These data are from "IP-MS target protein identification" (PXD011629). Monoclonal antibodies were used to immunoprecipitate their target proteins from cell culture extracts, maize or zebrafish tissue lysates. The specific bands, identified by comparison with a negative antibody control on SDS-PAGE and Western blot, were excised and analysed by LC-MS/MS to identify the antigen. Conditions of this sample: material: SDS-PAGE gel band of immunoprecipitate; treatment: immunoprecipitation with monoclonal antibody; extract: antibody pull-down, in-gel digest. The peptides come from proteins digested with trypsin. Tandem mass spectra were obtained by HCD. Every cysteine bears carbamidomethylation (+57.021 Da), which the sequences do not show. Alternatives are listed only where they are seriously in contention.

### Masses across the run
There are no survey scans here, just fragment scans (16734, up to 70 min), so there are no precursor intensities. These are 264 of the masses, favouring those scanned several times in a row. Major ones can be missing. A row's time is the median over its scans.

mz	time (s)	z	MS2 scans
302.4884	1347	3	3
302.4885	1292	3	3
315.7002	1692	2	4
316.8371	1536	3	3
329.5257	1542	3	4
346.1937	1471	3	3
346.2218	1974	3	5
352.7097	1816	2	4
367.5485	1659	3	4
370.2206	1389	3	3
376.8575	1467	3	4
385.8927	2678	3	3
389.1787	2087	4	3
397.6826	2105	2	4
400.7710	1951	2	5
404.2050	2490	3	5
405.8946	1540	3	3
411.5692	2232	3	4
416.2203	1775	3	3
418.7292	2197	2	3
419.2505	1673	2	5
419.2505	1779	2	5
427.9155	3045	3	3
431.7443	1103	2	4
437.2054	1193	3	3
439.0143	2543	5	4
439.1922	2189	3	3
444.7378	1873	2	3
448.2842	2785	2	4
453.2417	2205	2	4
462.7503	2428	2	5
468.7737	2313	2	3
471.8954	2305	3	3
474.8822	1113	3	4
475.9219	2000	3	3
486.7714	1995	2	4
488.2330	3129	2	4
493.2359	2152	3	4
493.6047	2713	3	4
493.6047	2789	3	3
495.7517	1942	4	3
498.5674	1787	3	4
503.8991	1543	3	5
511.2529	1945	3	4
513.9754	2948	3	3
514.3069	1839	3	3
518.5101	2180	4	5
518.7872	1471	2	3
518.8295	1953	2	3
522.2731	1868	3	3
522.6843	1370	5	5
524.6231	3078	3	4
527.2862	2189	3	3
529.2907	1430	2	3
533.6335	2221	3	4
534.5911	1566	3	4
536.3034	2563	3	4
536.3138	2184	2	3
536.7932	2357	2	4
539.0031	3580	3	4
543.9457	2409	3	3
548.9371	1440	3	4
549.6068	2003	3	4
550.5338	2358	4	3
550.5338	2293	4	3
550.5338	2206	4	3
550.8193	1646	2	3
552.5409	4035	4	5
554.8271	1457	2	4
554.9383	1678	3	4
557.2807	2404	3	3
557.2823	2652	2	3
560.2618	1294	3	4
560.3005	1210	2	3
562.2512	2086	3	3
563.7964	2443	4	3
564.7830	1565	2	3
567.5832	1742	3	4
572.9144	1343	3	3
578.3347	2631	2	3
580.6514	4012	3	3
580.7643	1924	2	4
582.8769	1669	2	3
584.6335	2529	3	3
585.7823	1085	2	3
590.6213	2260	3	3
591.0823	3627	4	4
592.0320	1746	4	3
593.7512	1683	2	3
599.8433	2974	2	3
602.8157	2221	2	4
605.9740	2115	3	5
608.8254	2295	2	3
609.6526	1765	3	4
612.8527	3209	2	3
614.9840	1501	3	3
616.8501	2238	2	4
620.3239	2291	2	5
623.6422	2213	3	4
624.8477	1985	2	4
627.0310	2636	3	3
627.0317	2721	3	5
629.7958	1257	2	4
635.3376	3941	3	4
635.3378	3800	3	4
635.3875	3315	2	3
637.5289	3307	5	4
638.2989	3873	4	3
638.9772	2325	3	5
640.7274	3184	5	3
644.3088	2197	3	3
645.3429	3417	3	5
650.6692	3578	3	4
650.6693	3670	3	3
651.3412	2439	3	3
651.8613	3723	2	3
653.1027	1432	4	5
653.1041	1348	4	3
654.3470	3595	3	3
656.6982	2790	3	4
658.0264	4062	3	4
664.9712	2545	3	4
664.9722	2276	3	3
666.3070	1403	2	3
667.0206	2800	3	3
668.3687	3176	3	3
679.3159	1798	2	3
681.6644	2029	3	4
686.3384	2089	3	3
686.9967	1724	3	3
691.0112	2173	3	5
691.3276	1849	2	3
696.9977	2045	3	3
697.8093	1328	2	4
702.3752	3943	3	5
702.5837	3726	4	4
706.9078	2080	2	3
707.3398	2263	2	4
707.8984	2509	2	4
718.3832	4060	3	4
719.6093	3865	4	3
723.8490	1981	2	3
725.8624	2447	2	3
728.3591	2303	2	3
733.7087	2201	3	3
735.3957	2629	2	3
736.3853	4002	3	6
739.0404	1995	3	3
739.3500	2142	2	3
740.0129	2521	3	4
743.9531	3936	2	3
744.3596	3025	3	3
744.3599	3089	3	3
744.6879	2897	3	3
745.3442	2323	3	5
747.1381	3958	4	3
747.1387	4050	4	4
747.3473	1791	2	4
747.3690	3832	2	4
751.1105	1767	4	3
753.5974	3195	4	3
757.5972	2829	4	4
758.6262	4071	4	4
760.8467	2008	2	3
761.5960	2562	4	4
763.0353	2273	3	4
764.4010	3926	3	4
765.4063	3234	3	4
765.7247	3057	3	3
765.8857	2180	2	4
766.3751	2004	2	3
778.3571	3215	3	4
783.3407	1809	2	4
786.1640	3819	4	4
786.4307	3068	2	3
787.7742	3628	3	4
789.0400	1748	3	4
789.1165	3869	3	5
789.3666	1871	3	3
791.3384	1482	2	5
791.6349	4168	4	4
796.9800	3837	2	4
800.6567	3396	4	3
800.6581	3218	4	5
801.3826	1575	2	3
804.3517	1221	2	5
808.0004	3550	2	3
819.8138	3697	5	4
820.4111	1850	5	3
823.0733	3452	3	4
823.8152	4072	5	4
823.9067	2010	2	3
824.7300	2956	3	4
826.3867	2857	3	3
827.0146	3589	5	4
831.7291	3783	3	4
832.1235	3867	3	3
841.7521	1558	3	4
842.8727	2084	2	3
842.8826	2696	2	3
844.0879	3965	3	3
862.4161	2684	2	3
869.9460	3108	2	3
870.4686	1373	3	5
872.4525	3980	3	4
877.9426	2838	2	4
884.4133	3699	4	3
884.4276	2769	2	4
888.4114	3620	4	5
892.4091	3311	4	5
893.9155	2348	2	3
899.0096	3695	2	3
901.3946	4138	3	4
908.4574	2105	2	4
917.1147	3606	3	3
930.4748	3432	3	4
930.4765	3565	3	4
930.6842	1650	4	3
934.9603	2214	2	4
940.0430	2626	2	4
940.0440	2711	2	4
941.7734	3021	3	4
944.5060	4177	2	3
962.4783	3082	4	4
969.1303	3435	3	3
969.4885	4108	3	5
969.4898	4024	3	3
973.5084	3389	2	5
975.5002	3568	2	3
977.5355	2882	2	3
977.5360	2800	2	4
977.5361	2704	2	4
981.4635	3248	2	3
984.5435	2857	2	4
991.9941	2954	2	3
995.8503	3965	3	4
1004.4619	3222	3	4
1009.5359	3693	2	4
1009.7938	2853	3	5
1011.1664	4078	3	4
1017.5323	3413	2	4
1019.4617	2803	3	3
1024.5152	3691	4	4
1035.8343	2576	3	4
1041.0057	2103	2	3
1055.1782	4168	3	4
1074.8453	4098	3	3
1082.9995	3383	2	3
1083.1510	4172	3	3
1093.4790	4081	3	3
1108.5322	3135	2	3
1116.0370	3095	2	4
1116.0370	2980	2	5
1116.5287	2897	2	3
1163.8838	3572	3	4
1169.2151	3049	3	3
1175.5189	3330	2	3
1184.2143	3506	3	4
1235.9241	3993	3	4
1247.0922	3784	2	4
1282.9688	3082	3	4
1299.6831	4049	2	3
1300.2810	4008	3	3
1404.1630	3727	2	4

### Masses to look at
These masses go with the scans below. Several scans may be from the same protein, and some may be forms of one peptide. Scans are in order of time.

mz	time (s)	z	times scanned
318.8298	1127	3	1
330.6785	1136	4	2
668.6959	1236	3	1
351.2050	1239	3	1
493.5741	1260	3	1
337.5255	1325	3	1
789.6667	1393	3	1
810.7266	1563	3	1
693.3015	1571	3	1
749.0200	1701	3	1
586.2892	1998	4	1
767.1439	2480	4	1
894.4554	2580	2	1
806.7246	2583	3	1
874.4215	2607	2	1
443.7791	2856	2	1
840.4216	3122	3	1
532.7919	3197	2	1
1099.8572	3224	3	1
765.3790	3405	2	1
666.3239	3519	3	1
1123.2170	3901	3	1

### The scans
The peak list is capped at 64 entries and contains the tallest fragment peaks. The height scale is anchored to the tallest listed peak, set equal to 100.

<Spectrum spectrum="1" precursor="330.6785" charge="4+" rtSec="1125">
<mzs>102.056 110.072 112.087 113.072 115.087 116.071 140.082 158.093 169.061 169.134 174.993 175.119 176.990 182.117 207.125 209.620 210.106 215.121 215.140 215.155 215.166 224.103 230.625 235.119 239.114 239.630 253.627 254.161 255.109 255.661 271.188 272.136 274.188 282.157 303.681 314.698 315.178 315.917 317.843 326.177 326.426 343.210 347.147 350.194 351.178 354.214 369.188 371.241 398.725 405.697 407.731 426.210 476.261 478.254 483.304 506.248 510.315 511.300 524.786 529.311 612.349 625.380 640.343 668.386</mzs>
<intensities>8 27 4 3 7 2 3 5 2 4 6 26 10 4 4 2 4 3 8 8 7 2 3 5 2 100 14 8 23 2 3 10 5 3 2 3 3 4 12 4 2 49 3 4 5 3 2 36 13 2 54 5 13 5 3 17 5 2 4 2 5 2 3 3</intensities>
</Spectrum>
Likeliest peptide: DRPHEGTRPVR, confident
Peak labels: 102.056 is imm E | 110.072 is imm H | 112.087 is imm R-NH3 | 158.093 is y1-NH3 | 175.119 is y1 | 207.125 is int PH-CO | 235.119 is int PH | 253.627 is b4^2 | 254.161 is int RP | 255.109 is b2-NH3 | 255.661 is y4-NH3^2 | 272.136 is b2 | 274.188 is y2 | 314.698 is y5^2 | 315.178 is int GTR | 317.843 is y8^3 | 326.177 is precursor-H2O^4 | 326.426 is precursor-NH3^4 | 343.210 is y6^2 | 350.194 is y9^3 | 351.178 is b3-H2O | 354.214 is y3-NH3 | 369.188 is b3 | 371.241 is y3 | 398.725 is y7-H2O^2 | 407.731 is y7^2 | 476.261 is y8^2 | 478.254 is a4 | 506.248 is b4 | 510.315 is y4-NH3 | 524.786 is y9^2 | 668.386 is y6-NH3

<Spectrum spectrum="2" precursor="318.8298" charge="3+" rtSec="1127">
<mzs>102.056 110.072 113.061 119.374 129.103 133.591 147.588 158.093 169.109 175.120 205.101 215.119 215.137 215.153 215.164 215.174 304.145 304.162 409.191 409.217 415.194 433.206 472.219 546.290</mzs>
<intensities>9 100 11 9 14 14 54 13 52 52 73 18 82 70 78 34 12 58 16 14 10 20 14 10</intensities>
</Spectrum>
Likeliest peptide: HRDLEER, confident
Peak labels: 102.056 is imm E | 110.072 is imm H | 147.588 is b2^2 | 158.093 is y1-NH3 | 175.120 is y1 | 205.101 is b3^2 | 304.162 is y2 | 409.191 is b3 | 409.217 is y6^2 | 415.194 is y3-H2O | 433.206 is y3 | 546.290 is y4

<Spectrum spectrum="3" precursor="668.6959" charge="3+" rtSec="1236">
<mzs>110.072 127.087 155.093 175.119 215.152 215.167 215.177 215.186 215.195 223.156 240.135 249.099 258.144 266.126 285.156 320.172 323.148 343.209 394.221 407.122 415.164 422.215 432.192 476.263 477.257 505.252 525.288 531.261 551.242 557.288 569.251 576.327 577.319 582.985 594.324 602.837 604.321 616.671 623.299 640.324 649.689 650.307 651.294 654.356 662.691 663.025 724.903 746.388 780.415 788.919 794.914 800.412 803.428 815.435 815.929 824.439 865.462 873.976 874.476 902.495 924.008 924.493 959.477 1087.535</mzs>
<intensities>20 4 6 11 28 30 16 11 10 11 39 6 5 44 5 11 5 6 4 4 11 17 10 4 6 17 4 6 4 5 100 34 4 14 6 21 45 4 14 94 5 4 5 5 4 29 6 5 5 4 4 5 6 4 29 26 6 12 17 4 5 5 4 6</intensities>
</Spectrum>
Against scan 1, the neutral mass is about 684.38 Da heavier. Recurring here: that scan's y1, y6^2 and y8^2.
Likeliest peptide: GTVVAEKDRPHEGTRPVR, probable
Peak labels: 110.072 is imm H | 175.119 is y1 | 240.135 is b3-H2O | 258.144 is b3 | 343.209 is y6^2 | 476.263 is y8^2 | 557.288 is b6 | 582.985 is y15^3 | 594.324 is y10-NH3^2 | 602.837 is y10^2 | 649.689 is y17^3 | 662.691 is precursor-H2O^3 | 663.025 is precursor-NH3^3 | 780.415 is y13-NH3^2 | 788.919 is y13^2 | 800.412 is b8 | 815.435 is y14-H2O^2 | 815.929 is y14-NH3^2 | 824.439 is y14^2 | 865.462 is y15-NH3^2 | 873.976 is y15^2 | 874.476 is y15^2+i

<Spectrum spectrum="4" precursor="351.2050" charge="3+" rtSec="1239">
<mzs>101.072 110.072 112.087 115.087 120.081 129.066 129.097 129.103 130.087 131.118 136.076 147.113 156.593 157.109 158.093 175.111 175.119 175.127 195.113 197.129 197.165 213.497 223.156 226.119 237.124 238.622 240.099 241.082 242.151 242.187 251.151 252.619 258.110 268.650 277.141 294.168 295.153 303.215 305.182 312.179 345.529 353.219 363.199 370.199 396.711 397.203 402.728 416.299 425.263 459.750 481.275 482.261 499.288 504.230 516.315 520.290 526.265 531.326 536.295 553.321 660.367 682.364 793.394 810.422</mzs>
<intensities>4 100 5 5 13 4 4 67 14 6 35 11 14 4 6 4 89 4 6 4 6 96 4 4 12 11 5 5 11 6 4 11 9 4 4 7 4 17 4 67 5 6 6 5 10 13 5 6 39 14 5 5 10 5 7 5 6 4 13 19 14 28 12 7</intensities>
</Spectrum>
Likeliest peptide: KLQEQIHR, confident
Peak labels: 101.072 is imm Q | 110.072 is imm H | 112.087 is imm R-NH3 | 156.593 is y2^2 | 157.109 is y1-H2O | 158.093 is y1-NH3 | 175.119 is y1 | 223.156 is int IH-CO | 240.099 is int QE-H2O | 242.151 is int LQ | 242.187 is b2 | 251.151 is int IH | 258.110 is int QE | 268.650 is y4-NH3^2 | 294.168 is y2-H2O | 295.153 is y2-NH3 | 312.179 is y2 | 345.529 is precursor-NH3^3 | 353.219 is b3-NH3 | 396.711 is y6-H2O^2 | 397.203 is y6-NH3^2 | 425.263 is y3 | 481.275 is b4-H2O | 482.261 is b4-NH3 | 499.288 is b4 | 536.295 is y4-NH3 | 553.321 is y4 | 682.364 is y5 | 793.394 is y6-NH3 | 810.422 is y6

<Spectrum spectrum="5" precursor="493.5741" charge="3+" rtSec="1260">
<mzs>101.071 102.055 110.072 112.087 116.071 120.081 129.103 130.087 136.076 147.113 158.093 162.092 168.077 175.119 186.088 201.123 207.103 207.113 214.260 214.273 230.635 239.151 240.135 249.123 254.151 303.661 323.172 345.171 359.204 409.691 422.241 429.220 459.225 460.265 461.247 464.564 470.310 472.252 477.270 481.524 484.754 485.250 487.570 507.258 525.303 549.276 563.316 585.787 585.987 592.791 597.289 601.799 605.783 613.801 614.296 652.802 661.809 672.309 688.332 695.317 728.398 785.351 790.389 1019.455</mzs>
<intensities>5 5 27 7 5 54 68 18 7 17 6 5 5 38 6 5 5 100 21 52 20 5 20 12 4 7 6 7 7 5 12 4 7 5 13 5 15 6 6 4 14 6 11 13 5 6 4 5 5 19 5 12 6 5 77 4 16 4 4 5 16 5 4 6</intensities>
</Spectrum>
Likeliest peptide: SFGNRVENDRER, probable
Peak labels: 102.055 is imm E | 112.087 is imm R-NH3 | 120.081 is imm F | 158.093 is y1-NH3 | 175.119 is y1 | 207.113 is a2 | 230.635 is y3^2 | 345.171 is y5^2 | 409.691 is y6^2 | 459.225 is y7^2 | 460.265 is y3 | 464.564 is y11^3 | 487.570 is precursor-H2O^3 | 585.787 is y9-NH3^2 | 613.801 is y10-H2O^2 | 614.296 is y10-NH3^2 | 652.802 is b11^2 | 672.309 is y5-NH3 | 790.389 is b7 | 1019.455 is b9

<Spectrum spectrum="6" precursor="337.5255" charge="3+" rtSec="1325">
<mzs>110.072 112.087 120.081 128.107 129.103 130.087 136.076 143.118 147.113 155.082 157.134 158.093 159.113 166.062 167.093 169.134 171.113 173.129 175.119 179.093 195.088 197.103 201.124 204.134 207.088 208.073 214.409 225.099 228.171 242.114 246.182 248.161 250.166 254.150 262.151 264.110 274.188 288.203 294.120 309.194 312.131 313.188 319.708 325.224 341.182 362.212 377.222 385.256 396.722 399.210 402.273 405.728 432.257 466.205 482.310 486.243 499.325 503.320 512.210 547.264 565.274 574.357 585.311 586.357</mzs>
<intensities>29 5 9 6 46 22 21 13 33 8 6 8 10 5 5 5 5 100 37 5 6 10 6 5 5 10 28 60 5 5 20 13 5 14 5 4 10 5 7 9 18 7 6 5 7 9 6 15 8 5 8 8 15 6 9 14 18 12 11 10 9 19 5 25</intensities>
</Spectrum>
Likeliest peptide: SLSHSPGVVK, confident
Peak labels: 110.072 is imm H | 129.103 is y1-H2O | 130.087 is y1-NH3 | 147.113 is y1 | 173.129 is y3^2 | 201.124 is b2 | 228.171 is y2-H2O | 242.114 is int SPG | 246.182 is y2 | 250.166 is y5^2 | 254.150 is int PGV | 294.120 is int SHS-H2O | 312.131 is int SHS | 341.182 is int SPGV | 362.212 is y7^2 | 396.722 is y8-H2O^2 | 402.273 is y4 | 405.728 is y8^2 | 499.325 is y5 | 586.357 is y6

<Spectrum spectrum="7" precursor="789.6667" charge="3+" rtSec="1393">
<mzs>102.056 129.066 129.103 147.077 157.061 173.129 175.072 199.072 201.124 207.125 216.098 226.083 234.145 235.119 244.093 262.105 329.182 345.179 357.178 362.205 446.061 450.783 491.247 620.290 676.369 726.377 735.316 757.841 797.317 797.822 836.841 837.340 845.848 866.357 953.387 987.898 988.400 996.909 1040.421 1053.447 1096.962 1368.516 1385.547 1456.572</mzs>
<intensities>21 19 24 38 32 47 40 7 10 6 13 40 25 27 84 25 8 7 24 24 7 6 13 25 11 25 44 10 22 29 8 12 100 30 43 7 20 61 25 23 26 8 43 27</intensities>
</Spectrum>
Likeliest peptide: SSSLSNTPHASEESSMDEEQSK, confident
Peak labels: 102.056 is imm E | 129.103 is y1-H2O | 147.077 is a2 | 157.061 is b2-H2O | 173.129 is int SL-CO | 175.072 is b2 | 201.124 is int SL | 207.125 is int PH-CO | 216.098 is int NT | 234.145 is y2 | 235.119 is int PH | 244.093 is b3-H2O | 262.105 is b3 | 345.179 is y3-NH3 | 357.178 is b4-H2O | 362.205 is y3 | 491.247 is y4 | 620.290 is y5 | 735.316 is y6 | 797.317 is y14^2 | 797.822 is y14^2+i | 836.841 is y15-H2O^2 | 837.340 is y15-NH3^2 | 845.848 is y15^2 | 866.357 is y7 | 953.387 is y8 | 987.898 is y18-H2O^2 | 988.400 is y18-NH3^2 | 996.909 is y18^2 | 1040.421 is y9 | 1053.447 is y19^2 | 1096.962 is y20^2 | 1368.516 is y12-NH3 | 1385.547 is y12 | 1456.572 is y13

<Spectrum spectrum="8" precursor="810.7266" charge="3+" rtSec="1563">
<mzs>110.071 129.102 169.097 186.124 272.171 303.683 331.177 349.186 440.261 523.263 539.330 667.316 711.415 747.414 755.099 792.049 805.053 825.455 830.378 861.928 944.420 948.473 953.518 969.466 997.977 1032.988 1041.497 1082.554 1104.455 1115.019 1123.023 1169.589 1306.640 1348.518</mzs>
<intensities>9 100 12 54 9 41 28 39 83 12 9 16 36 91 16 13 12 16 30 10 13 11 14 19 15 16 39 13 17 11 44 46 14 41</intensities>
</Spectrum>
Likeliest peptide: GKYSGSEAGSLSHSEQNATVPAPR, confident
Peak labels: 110.071 is imm H | 169.097 is b2-NH3 | 186.124 is b2 | 272.171 is y2 | 331.177 is b3-H2O | 349.186 is b3 | 440.261 is y4 | 539.330 is y5 | 711.415 is y7 | 805.053 is precursor-NH3^3 | 825.455 is y8 | 953.518 is y9 | 969.466 is y19^2 | 997.977 is y20^2 | 1032.988 is y21-NH3^2 | 1041.497 is y21^2 | 1082.554 is y10 | 1123.023 is y22^2 | 1169.589 is y11 | 1306.640 is y12
Probable co-eluting peptide: ICDECNYGSYQGR/2 at m/z 811.32, with 523.263 is y4 | 667.316 is y6 | 830.378 is y7 | 944.420 is y8 | 1104.455 is y9 | 1348.518 is y11

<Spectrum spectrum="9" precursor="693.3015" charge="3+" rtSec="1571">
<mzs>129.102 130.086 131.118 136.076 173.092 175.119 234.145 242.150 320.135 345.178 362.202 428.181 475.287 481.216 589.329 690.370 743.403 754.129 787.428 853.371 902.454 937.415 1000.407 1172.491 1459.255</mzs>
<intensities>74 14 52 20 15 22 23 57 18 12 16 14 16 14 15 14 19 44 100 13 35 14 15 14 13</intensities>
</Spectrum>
Likeliest peptide: no confident match

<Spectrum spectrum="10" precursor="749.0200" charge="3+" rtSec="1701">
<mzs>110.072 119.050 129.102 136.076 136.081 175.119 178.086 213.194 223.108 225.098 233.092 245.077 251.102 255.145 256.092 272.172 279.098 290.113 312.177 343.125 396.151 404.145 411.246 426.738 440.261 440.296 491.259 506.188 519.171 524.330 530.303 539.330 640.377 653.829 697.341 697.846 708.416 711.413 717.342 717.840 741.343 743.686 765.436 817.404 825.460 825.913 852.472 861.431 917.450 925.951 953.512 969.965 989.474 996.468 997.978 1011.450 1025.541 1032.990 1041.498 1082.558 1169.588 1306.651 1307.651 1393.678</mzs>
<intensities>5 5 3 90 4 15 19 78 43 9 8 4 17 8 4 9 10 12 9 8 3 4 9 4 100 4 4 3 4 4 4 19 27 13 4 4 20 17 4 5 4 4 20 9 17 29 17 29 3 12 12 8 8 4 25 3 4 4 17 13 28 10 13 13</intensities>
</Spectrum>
Against scan 8, this peptide measures about 185.12 Da lighter. The peaks in common include scan 8's y7, y8, y9, y10, y11, y12, y20^2 and y21^2.
Likeliest peptide: YSGSEAGSLSHSEQNATVPAPR, confident
Peak labels: 110.072 is imm H | 136.076 is imm Y | 175.119 is y1 | 223.108 is a2 | 225.098 is int SH | 233.092 is b2-H2O | 251.102 is b2 | 255.145 is y2-NH3 | 272.172 is y2 | 290.113 is b3-H2O | 312.177 is y6-NH3^2 | 440.261 is y4 | 506.188 is b5-H2O | 539.330 is y5 | 640.377 is y6 | 653.829 is y12^2 | 697.341 is y13^2 | 697.846 is y13^2+i | 711.413 is y7 | 817.404 is y16-NH3^2 | 825.460 is y8 | 825.913 is y16^2 | 861.431 is y17^2 | 925.951 is y18^2 | 953.512 is y9 | 989.474 is y20-NH3^2 | 997.978 is y20^2 | 1032.990 is y21-NH3^2 | 1041.498 is y21^2 | 1082.558 is y10 | 1169.588 is y11 | 1306.651 is y12 | 1307.651 is y12+i | 1393.678 is y13

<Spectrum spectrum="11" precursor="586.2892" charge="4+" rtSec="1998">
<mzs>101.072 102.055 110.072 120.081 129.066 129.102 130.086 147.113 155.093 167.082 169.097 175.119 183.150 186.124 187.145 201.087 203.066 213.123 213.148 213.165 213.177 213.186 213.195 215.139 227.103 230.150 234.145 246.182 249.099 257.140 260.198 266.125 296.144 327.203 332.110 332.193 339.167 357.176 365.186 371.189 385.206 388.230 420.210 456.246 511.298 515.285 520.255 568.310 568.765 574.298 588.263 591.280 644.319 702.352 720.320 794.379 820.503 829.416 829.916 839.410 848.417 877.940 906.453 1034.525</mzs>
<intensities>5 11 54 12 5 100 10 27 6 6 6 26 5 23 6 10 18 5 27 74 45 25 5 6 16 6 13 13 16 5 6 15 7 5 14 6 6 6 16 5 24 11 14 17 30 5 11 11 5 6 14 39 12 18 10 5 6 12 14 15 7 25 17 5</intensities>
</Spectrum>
Likeliest peptide: GKSDEAPPEHSFVLKEPEMSK, probable
Peak labels: 102.055 is imm E | 110.072 is imm H | 120.081 is imm F | 129.102 is y1-H2O | 130.086 is y1-NH3 | 147.113 is y1 | 169.097 is b2-NH3 | 186.124 is b2 | 234.145 is y2 | 296.144 is y5^2 | 332.110 is int SDE | 365.186 is y3 | 588.263 is b6 | 591.280 is y5 | 720.320 is y6 | 829.416 is y14^2 | 829.916 is y14^2+i | 848.417 is y7 | 877.940 is y15^2

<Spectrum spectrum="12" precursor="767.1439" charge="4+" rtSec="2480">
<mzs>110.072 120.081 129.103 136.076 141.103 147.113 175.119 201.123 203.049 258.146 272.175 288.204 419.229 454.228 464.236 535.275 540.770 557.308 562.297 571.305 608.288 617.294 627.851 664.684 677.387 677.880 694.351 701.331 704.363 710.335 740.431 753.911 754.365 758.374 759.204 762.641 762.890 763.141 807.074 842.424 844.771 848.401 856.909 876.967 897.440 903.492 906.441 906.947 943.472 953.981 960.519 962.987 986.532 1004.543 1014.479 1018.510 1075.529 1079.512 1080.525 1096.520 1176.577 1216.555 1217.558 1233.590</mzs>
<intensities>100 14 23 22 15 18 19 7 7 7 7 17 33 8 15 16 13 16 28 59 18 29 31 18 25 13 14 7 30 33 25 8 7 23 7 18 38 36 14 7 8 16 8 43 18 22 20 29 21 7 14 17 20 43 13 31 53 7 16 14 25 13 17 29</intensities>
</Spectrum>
Likeliest peptide: RVEIIEYTHIVTSPNHTGPGSEIATSEK, probable
Peak labels: 110.072 is imm H | 129.103 is y1-H2O | 136.076 is imm Y | 147.113 is y1 | 201.123 is int VT | 258.146 is y2-H2O | 464.236 is y4 | 535.275 is y5 | 562.297 is b9-H2O^2 | 571.305 is b9^2 | 627.851 is b10^2 | 677.387 is b11^2 | 740.431 is b6 | 754.365 is y15-NH3^2 | 762.641 is precursor-H2O^4 | 762.890 is precursor-NH3^4 | 763.141 is precursor-NH3^4+i | 848.401 is y17-NH3^2 | 856.909 is y17^2 | 876.967 is b15^2 | 897.440 is y18-H2O^2 | 903.492 is b7 | 906.441 is y18^2 | 906.947 is y18^2+i | 953.981 is y19-H2O^2 | 962.987 is y19^2 | 986.532 is b8-H2O | 1004.543 is b8 | 1018.510 is y10 | 1075.529 is y11 | 1176.577 is y12

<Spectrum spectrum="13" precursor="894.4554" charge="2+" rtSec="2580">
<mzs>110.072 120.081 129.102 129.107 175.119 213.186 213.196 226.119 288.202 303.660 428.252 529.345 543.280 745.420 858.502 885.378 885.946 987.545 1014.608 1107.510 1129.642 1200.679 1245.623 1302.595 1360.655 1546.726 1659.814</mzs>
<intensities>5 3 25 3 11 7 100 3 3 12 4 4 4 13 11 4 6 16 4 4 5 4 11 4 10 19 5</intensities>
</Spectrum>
Likeliest peptide: KLGEDEEELSELQLR, confident
Peak labels: 175.119 is y1 | 288.202 is y2 | 428.252 is b4 | 529.345 is y4 | 543.280 is b5 | 745.420 is y6 | 858.502 is y7 | 885.946 is precursor-NH3^2 | 987.545 is y8 | 1245.623 is y10 | 1360.655 is y11 | 1546.726 is y13 | 1659.814 is y14

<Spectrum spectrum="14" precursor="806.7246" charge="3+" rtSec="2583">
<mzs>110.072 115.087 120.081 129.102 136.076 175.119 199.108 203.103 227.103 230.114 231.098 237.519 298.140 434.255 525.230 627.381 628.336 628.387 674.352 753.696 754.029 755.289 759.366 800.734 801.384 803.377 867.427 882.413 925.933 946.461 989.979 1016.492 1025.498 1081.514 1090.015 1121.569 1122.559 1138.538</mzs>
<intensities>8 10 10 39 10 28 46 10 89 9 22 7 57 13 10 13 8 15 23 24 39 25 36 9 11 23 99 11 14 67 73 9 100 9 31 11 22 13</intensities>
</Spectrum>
Likeliest peptide: AAPEASGTPSSDAVSRLEEEMRK, probable
Peak labels: 115.087 is a2 | 129.102 is y1-H2O | 199.108 is int TP | 227.103 is int PE | 298.140 is int APE | 434.255 is y3 | 674.352 is y11^2 | 759.366 is y21^3 | 803.377 is y6-H2O | 867.427 is y15^2 | 946.461 is y17^2 | 989.979 is y18^2 | 1016.492 is y19-H2O^2 | 1025.498 is y19^2 | 1081.514 is y20-NH3^2 | 1090.015 is y20^2 | 1138.538 is y21^2

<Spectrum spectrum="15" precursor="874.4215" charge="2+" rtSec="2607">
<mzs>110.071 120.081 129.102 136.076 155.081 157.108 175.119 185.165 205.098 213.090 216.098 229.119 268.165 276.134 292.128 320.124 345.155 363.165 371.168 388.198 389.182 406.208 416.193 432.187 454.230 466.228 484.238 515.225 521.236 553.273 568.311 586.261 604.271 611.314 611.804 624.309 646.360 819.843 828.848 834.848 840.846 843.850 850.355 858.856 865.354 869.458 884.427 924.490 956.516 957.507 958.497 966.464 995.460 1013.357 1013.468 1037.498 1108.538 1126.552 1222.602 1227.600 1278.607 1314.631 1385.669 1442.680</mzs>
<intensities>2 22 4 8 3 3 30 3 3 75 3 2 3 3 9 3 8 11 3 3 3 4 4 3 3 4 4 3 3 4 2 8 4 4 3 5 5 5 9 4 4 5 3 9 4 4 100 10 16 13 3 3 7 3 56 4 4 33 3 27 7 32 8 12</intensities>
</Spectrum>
Likeliest peptide: TGFGGTTSRTSATQYGR, probable
Peak labels: 120.081 is imm F | 136.076 is imm Y | 157.108 is y1-H2O | 175.119 is y1 | 216.098 is int GGT | 345.155 is b4-H2O | 363.165 is b4 | 521.236 is b6 | 604.271 is b7-H2O | 624.309 is y5 | 966.464 is b10 | 1108.538 is y10-H2O | 1126.552 is y10 | 1227.600 is y11 | 1385.669 is y13 | 1442.680 is y14

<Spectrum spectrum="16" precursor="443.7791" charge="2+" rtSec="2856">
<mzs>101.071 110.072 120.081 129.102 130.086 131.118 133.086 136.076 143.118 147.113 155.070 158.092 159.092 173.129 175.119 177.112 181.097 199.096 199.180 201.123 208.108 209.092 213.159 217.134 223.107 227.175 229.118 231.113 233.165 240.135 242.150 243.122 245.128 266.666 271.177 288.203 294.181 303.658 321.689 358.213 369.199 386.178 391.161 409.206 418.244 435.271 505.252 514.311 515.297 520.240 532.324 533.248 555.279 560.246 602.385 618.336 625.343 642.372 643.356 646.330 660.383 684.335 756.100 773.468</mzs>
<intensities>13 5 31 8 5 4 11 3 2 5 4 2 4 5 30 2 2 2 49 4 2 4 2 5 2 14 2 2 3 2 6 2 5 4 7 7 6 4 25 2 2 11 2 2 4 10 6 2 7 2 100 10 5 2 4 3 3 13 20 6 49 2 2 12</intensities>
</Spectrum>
Likeliest peptide: LLQPFLR, confident
Peak labels: 101.071 is imm Q | 120.081 is imm F | 158.092 is y1-NH3 | 175.119 is y1 | 199.180 is a2 | 217.134 is int PF-CO | 227.175 is b2 | 242.150 is int LQ | 245.128 is int PF | 266.666 is y4^2 | 271.177 is y2-NH3 | 288.203 is y2 | 358.213 is int PFL | 418.244 is y3-NH3 | 435.271 is y3 | 514.311 is y4-H2O | 515.297 is y4-NH3 | 532.324 is y4 | 643.356 is y5-NH3 | 660.383 is y5 | 773.468 is y6

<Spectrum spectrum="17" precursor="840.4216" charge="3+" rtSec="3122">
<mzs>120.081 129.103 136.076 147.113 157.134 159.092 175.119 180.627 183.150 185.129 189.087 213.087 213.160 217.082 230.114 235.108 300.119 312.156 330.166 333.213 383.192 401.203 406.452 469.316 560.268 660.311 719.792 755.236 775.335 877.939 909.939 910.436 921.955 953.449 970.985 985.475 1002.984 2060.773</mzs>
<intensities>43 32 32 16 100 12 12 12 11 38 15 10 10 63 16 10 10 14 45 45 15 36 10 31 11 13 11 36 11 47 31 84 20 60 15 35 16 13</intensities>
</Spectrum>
Likeliest peptide: AISELVSPDIFM(ox)QSHSENAISVK selected as M+1, probable
Peak labels: 120.081 is imm F | 129.103 is y1-H2O | 147.113 is y1 | 157.134 is a2 | 185.129 is b2 | 300.119 is int SPD | 312.156 is int ISE-H2O | 330.166 is int ISE | 333.213 is y3 | 383.192 is b4-H2O | 401.203 is b4 | 877.939 is y16-CH4SO^2 | 909.939 is y16^2 | 910.436 is y16^2+i | 953.449 is y17^2 | 970.985 is y18-CH4SO^2 | 1002.984 is y18^2

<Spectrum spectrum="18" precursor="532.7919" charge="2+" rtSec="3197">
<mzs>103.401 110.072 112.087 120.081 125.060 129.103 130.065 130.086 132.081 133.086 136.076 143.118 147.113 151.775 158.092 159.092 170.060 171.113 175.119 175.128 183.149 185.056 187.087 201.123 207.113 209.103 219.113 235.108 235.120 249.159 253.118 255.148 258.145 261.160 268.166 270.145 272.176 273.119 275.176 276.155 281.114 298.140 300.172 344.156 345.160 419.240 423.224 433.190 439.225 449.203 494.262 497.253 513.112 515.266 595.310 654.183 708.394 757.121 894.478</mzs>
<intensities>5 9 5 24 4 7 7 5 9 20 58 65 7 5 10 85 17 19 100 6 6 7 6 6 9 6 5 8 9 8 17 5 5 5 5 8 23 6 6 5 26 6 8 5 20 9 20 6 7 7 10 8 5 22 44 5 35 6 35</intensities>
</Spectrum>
Likeliest peptide: AVWLTAFEK, confident
Peak labels: 120.081 is imm F | 129.103 is y1-H2O | 130.086 is y1-NH3 | 143.118 is a2 | 147.113 is y1 | 159.092 is imm W | 171.113 is b2 | 219.113 is int AF | 258.145 is y2-H2O | 272.176 is int WL-CO | 276.155 is y2 | 300.172 is int WL | 423.224 is y3 | 439.225 is y7-NH3^2 | 449.203 is int TAFE | 494.262 is y4 | 595.310 is y5 | 708.394 is y6 | 894.478 is y7

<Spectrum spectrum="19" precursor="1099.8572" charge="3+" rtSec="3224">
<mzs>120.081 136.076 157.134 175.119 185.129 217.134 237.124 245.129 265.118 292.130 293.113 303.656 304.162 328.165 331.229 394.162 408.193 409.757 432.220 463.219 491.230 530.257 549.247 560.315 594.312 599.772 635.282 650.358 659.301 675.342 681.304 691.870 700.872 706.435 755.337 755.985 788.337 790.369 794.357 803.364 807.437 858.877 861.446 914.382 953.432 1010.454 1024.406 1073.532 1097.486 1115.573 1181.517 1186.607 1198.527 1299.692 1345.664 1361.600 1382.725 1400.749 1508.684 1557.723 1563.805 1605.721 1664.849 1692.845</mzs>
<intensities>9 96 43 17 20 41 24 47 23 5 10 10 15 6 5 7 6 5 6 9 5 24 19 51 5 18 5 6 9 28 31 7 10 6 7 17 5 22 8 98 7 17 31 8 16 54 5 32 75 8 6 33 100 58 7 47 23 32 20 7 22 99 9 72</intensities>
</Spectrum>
Likeliest peptide: AIYDIERPDLITYEPFYTSGYDDKQER, confident
Peak labels: 120.081 is imm F | 136.076 is imm Y | 157.134 is a2 | 175.119 is y1 | 185.129 is b2 | 217.134 is int PF-CO | 237.124 is int TY-CO | 245.129 is int PF | 265.118 is int TY | 293.113 is int YE | 304.162 is y2 | 394.162 is int TYE | 408.193 is int PFY | 432.220 is y3 | 463.219 is b4 | 549.247 is y9^2 | 560.315 is y4 | 599.772 is y10^2 | 650.358 is b11^2 | 675.342 is y5 | 681.304 is y11^2 | 691.870 is b12-H2O^2 | 700.872 is b12^2 | 790.369 is y6 | 794.357 is y13-H2O^2 | 803.364 is y13^2 | 858.877 is y14-H2O^2 | 861.446 is b7 | 953.432 is y7 | 1010.454 is y8 | 1073.532 is b9 | 1097.486 is y9 | 1181.517 is y10-NH3 | 1186.607 is b10 | 1198.527 is y10 | 1299.692 is b11 | 1361.600 is y11 | 1382.725 is b12-H2O | 1400.749 is b12 | 1563.805 is b13 | 1605.721 is y13 | 1664.849 is a14 | 1692.845 is b14

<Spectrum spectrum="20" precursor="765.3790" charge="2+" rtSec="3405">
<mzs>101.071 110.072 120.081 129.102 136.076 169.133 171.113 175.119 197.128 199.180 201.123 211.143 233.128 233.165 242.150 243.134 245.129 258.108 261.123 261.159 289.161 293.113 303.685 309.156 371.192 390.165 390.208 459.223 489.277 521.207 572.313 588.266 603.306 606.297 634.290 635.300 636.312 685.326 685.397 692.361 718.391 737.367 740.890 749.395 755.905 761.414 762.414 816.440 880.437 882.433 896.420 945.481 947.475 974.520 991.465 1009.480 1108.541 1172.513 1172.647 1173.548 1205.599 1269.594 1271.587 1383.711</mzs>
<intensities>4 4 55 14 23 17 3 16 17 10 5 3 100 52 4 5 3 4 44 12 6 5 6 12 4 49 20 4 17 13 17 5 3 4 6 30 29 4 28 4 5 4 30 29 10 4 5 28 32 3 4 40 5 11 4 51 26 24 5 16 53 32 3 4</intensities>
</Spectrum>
Likeliest peptide: IFPYEMLM(ox)VTNR, confident
Peak labels: 120.081 is imm F | 136.076 is imm Y | 175.119 is y1 | 233.165 is a2 | 261.159 is b2 | 289.161 is y2 | 390.165 is int PYE | 390.208 is y3 | 489.277 is y4 | 521.207 is int PYEM | 572.313 is y5-CH4SO | 603.306 is y10-CH4SO^2 | 634.290 is int PYEML | 635.300 is y10^2 | 636.312 is y5 | 685.397 is y6-CH4SO | 749.395 is y6 | 816.440 is y7-CH4SO | 880.437 is y7 | 945.481 is y8-CH4SO | 991.465 is y8-H2O | 1009.480 is y8 | 1108.541 is y9-CH4SO | 1205.599 is y10-CH4SO | 1269.594 is y10

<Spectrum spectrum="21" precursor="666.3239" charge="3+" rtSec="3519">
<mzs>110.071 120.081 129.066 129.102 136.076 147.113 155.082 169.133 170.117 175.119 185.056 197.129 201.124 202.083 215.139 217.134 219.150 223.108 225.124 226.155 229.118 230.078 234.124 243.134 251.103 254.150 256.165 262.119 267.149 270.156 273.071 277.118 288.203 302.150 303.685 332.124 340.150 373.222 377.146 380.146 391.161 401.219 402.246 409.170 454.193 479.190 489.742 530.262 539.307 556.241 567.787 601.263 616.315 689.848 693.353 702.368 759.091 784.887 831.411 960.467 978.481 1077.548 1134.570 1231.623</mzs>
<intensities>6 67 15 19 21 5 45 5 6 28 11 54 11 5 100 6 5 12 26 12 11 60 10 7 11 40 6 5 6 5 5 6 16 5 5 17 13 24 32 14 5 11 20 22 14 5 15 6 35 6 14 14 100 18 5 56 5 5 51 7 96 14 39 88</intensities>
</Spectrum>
Likeliest peptide: EIDNFFPGVFEYHNIR, confident
Peak labels: 110.071 is imm H | 120.081 is imm F | 136.076 is imm Y | 155.082 is int PG | 175.119 is y1 | 201.124 is int ID-CO | 202.083 is int DN-CO | 215.139 is a2 | 225.124 is b2-H2O | 229.118 is int ID | 230.078 is int DN | 234.124 is int NF-CO | 243.134 is b2 | 254.150 is int PGV | 262.119 is int NF | 270.156 is y4^2 | 277.118 is int FE | 288.203 is y2 | 302.150 is int FPG | 340.150 is b3-H2O | 377.146 is int DNF | 401.219 is int FPGV | 402.246 is y3 | 454.193 is b4-H2O | 489.742 is y7^2 | 530.262 is int PGVFE | 539.307 is y4 | 567.787 is y9^2 | 601.263 is b5-H2O | 616.315 is y10^2 | 689.848 is y11^2 | 702.368 is y5 | 831.411 is y6 | 960.467 is y7-H2O | 978.481 is y7 | 1077.548 is y8 | 1134.570 is y9 | 1231.623 is y10

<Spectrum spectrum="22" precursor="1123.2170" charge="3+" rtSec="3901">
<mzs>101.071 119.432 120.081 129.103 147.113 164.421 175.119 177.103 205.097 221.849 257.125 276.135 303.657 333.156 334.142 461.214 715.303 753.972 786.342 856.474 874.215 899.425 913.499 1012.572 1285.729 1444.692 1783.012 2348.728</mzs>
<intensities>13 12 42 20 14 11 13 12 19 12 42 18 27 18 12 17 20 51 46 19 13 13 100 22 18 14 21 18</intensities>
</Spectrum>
Likeliest peptide: unidentified

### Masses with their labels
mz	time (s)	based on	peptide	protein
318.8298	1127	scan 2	HRDLEER	SCAF4
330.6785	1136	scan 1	DRPHEGTRPVR	CORO1A
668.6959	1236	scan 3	GTVVAEKDRPHEGTRPVR	CORO1A
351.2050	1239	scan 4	KLQEQIHR	ZFC3H1
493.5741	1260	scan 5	SFGNRVENDRER	SCAF4
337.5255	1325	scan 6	SLSHSPGVVK	SSH2
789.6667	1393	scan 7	SSSLSNTPHASEESSMDEEQSK	SSH2
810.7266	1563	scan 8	GKYSGSEAGSLSHSEQNATVPAPR	SSH2
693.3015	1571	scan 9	unassigned	-
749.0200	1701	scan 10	YSGSEAGSLSHSEQNATVPAPR	SSH2
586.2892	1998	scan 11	GKSDEAPPEHSFVLKEPEMSK	SSH2
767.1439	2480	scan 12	RVEIIEYTHIVTSPNHTGPGSEIATSEK	SSH2
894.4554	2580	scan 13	KLGEDEEELSELQLR	ZFC3H1
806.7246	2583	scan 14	AAPEASGTPSSDAVSRLEEEMRK	CORO1A
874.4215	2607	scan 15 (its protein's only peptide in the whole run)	TGFGGTTSRTSATQYGR	High affinity cationic amino acid transporter 1 (A0A1D6KZ89) (rests on one peptide)
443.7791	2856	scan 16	LLQPFLR	SSH2
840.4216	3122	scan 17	AISELVSPDIFM(ox)QSHSENAISVK selected as M+1	SSH2
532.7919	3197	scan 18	AVWLTAFEK	ZFC3H1
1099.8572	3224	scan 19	AIYDIERPDLITYEPFYTSGYDDKQER	ABLIM1
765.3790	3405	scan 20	IFPYEMLM(ox)VTNR	ABLIM1
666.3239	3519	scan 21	EIDNFFPGVFEYHNIR	SSH2
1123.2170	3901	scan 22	unassigned	-

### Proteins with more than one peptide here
- Scans 1, 3 and 14: 3 peptides of Coronin-1A (CORO1A, P31146, Homo sapiens). These scans cover residues 208-225 and 417-439 of its 461 residues.
- Scans 2 and 5: 2 peptides of SR-related and CTD-associated factor 4 (SCAF4, O95104, Homo sapiens). These scans cover residues 1004-1015 and 1043-1049 of its 1147 residues.
- Scans 4, 13 and 18: 3 peptides of Zinc finger C3H1 domain-containing protein (ZFC3H1, O60293, Homo sapiens). These scans cover residues 361-375, 891-898 and 1657-1665 of its 1989 residues.
- Scans 6, 7, 8, 10, 11, 12, 16, 17 and 21: 9 peptides of Protein phosphatase Slingshot homolog 2 (SSH2, Q76I76, Homo sapiens). These scans cover residues 343-358, 706-750, 912-932, 935-958, 1008-1035, 1223-1232 and 1288-1294 of its 1423 residues.
- Scans 19 and 20: 2 peptides of Actin-binding LIM protein 1 (ABLIM1, O14639, Homo sapiens). These scans cover residues 394-420 and 715-726 of its 778 residues.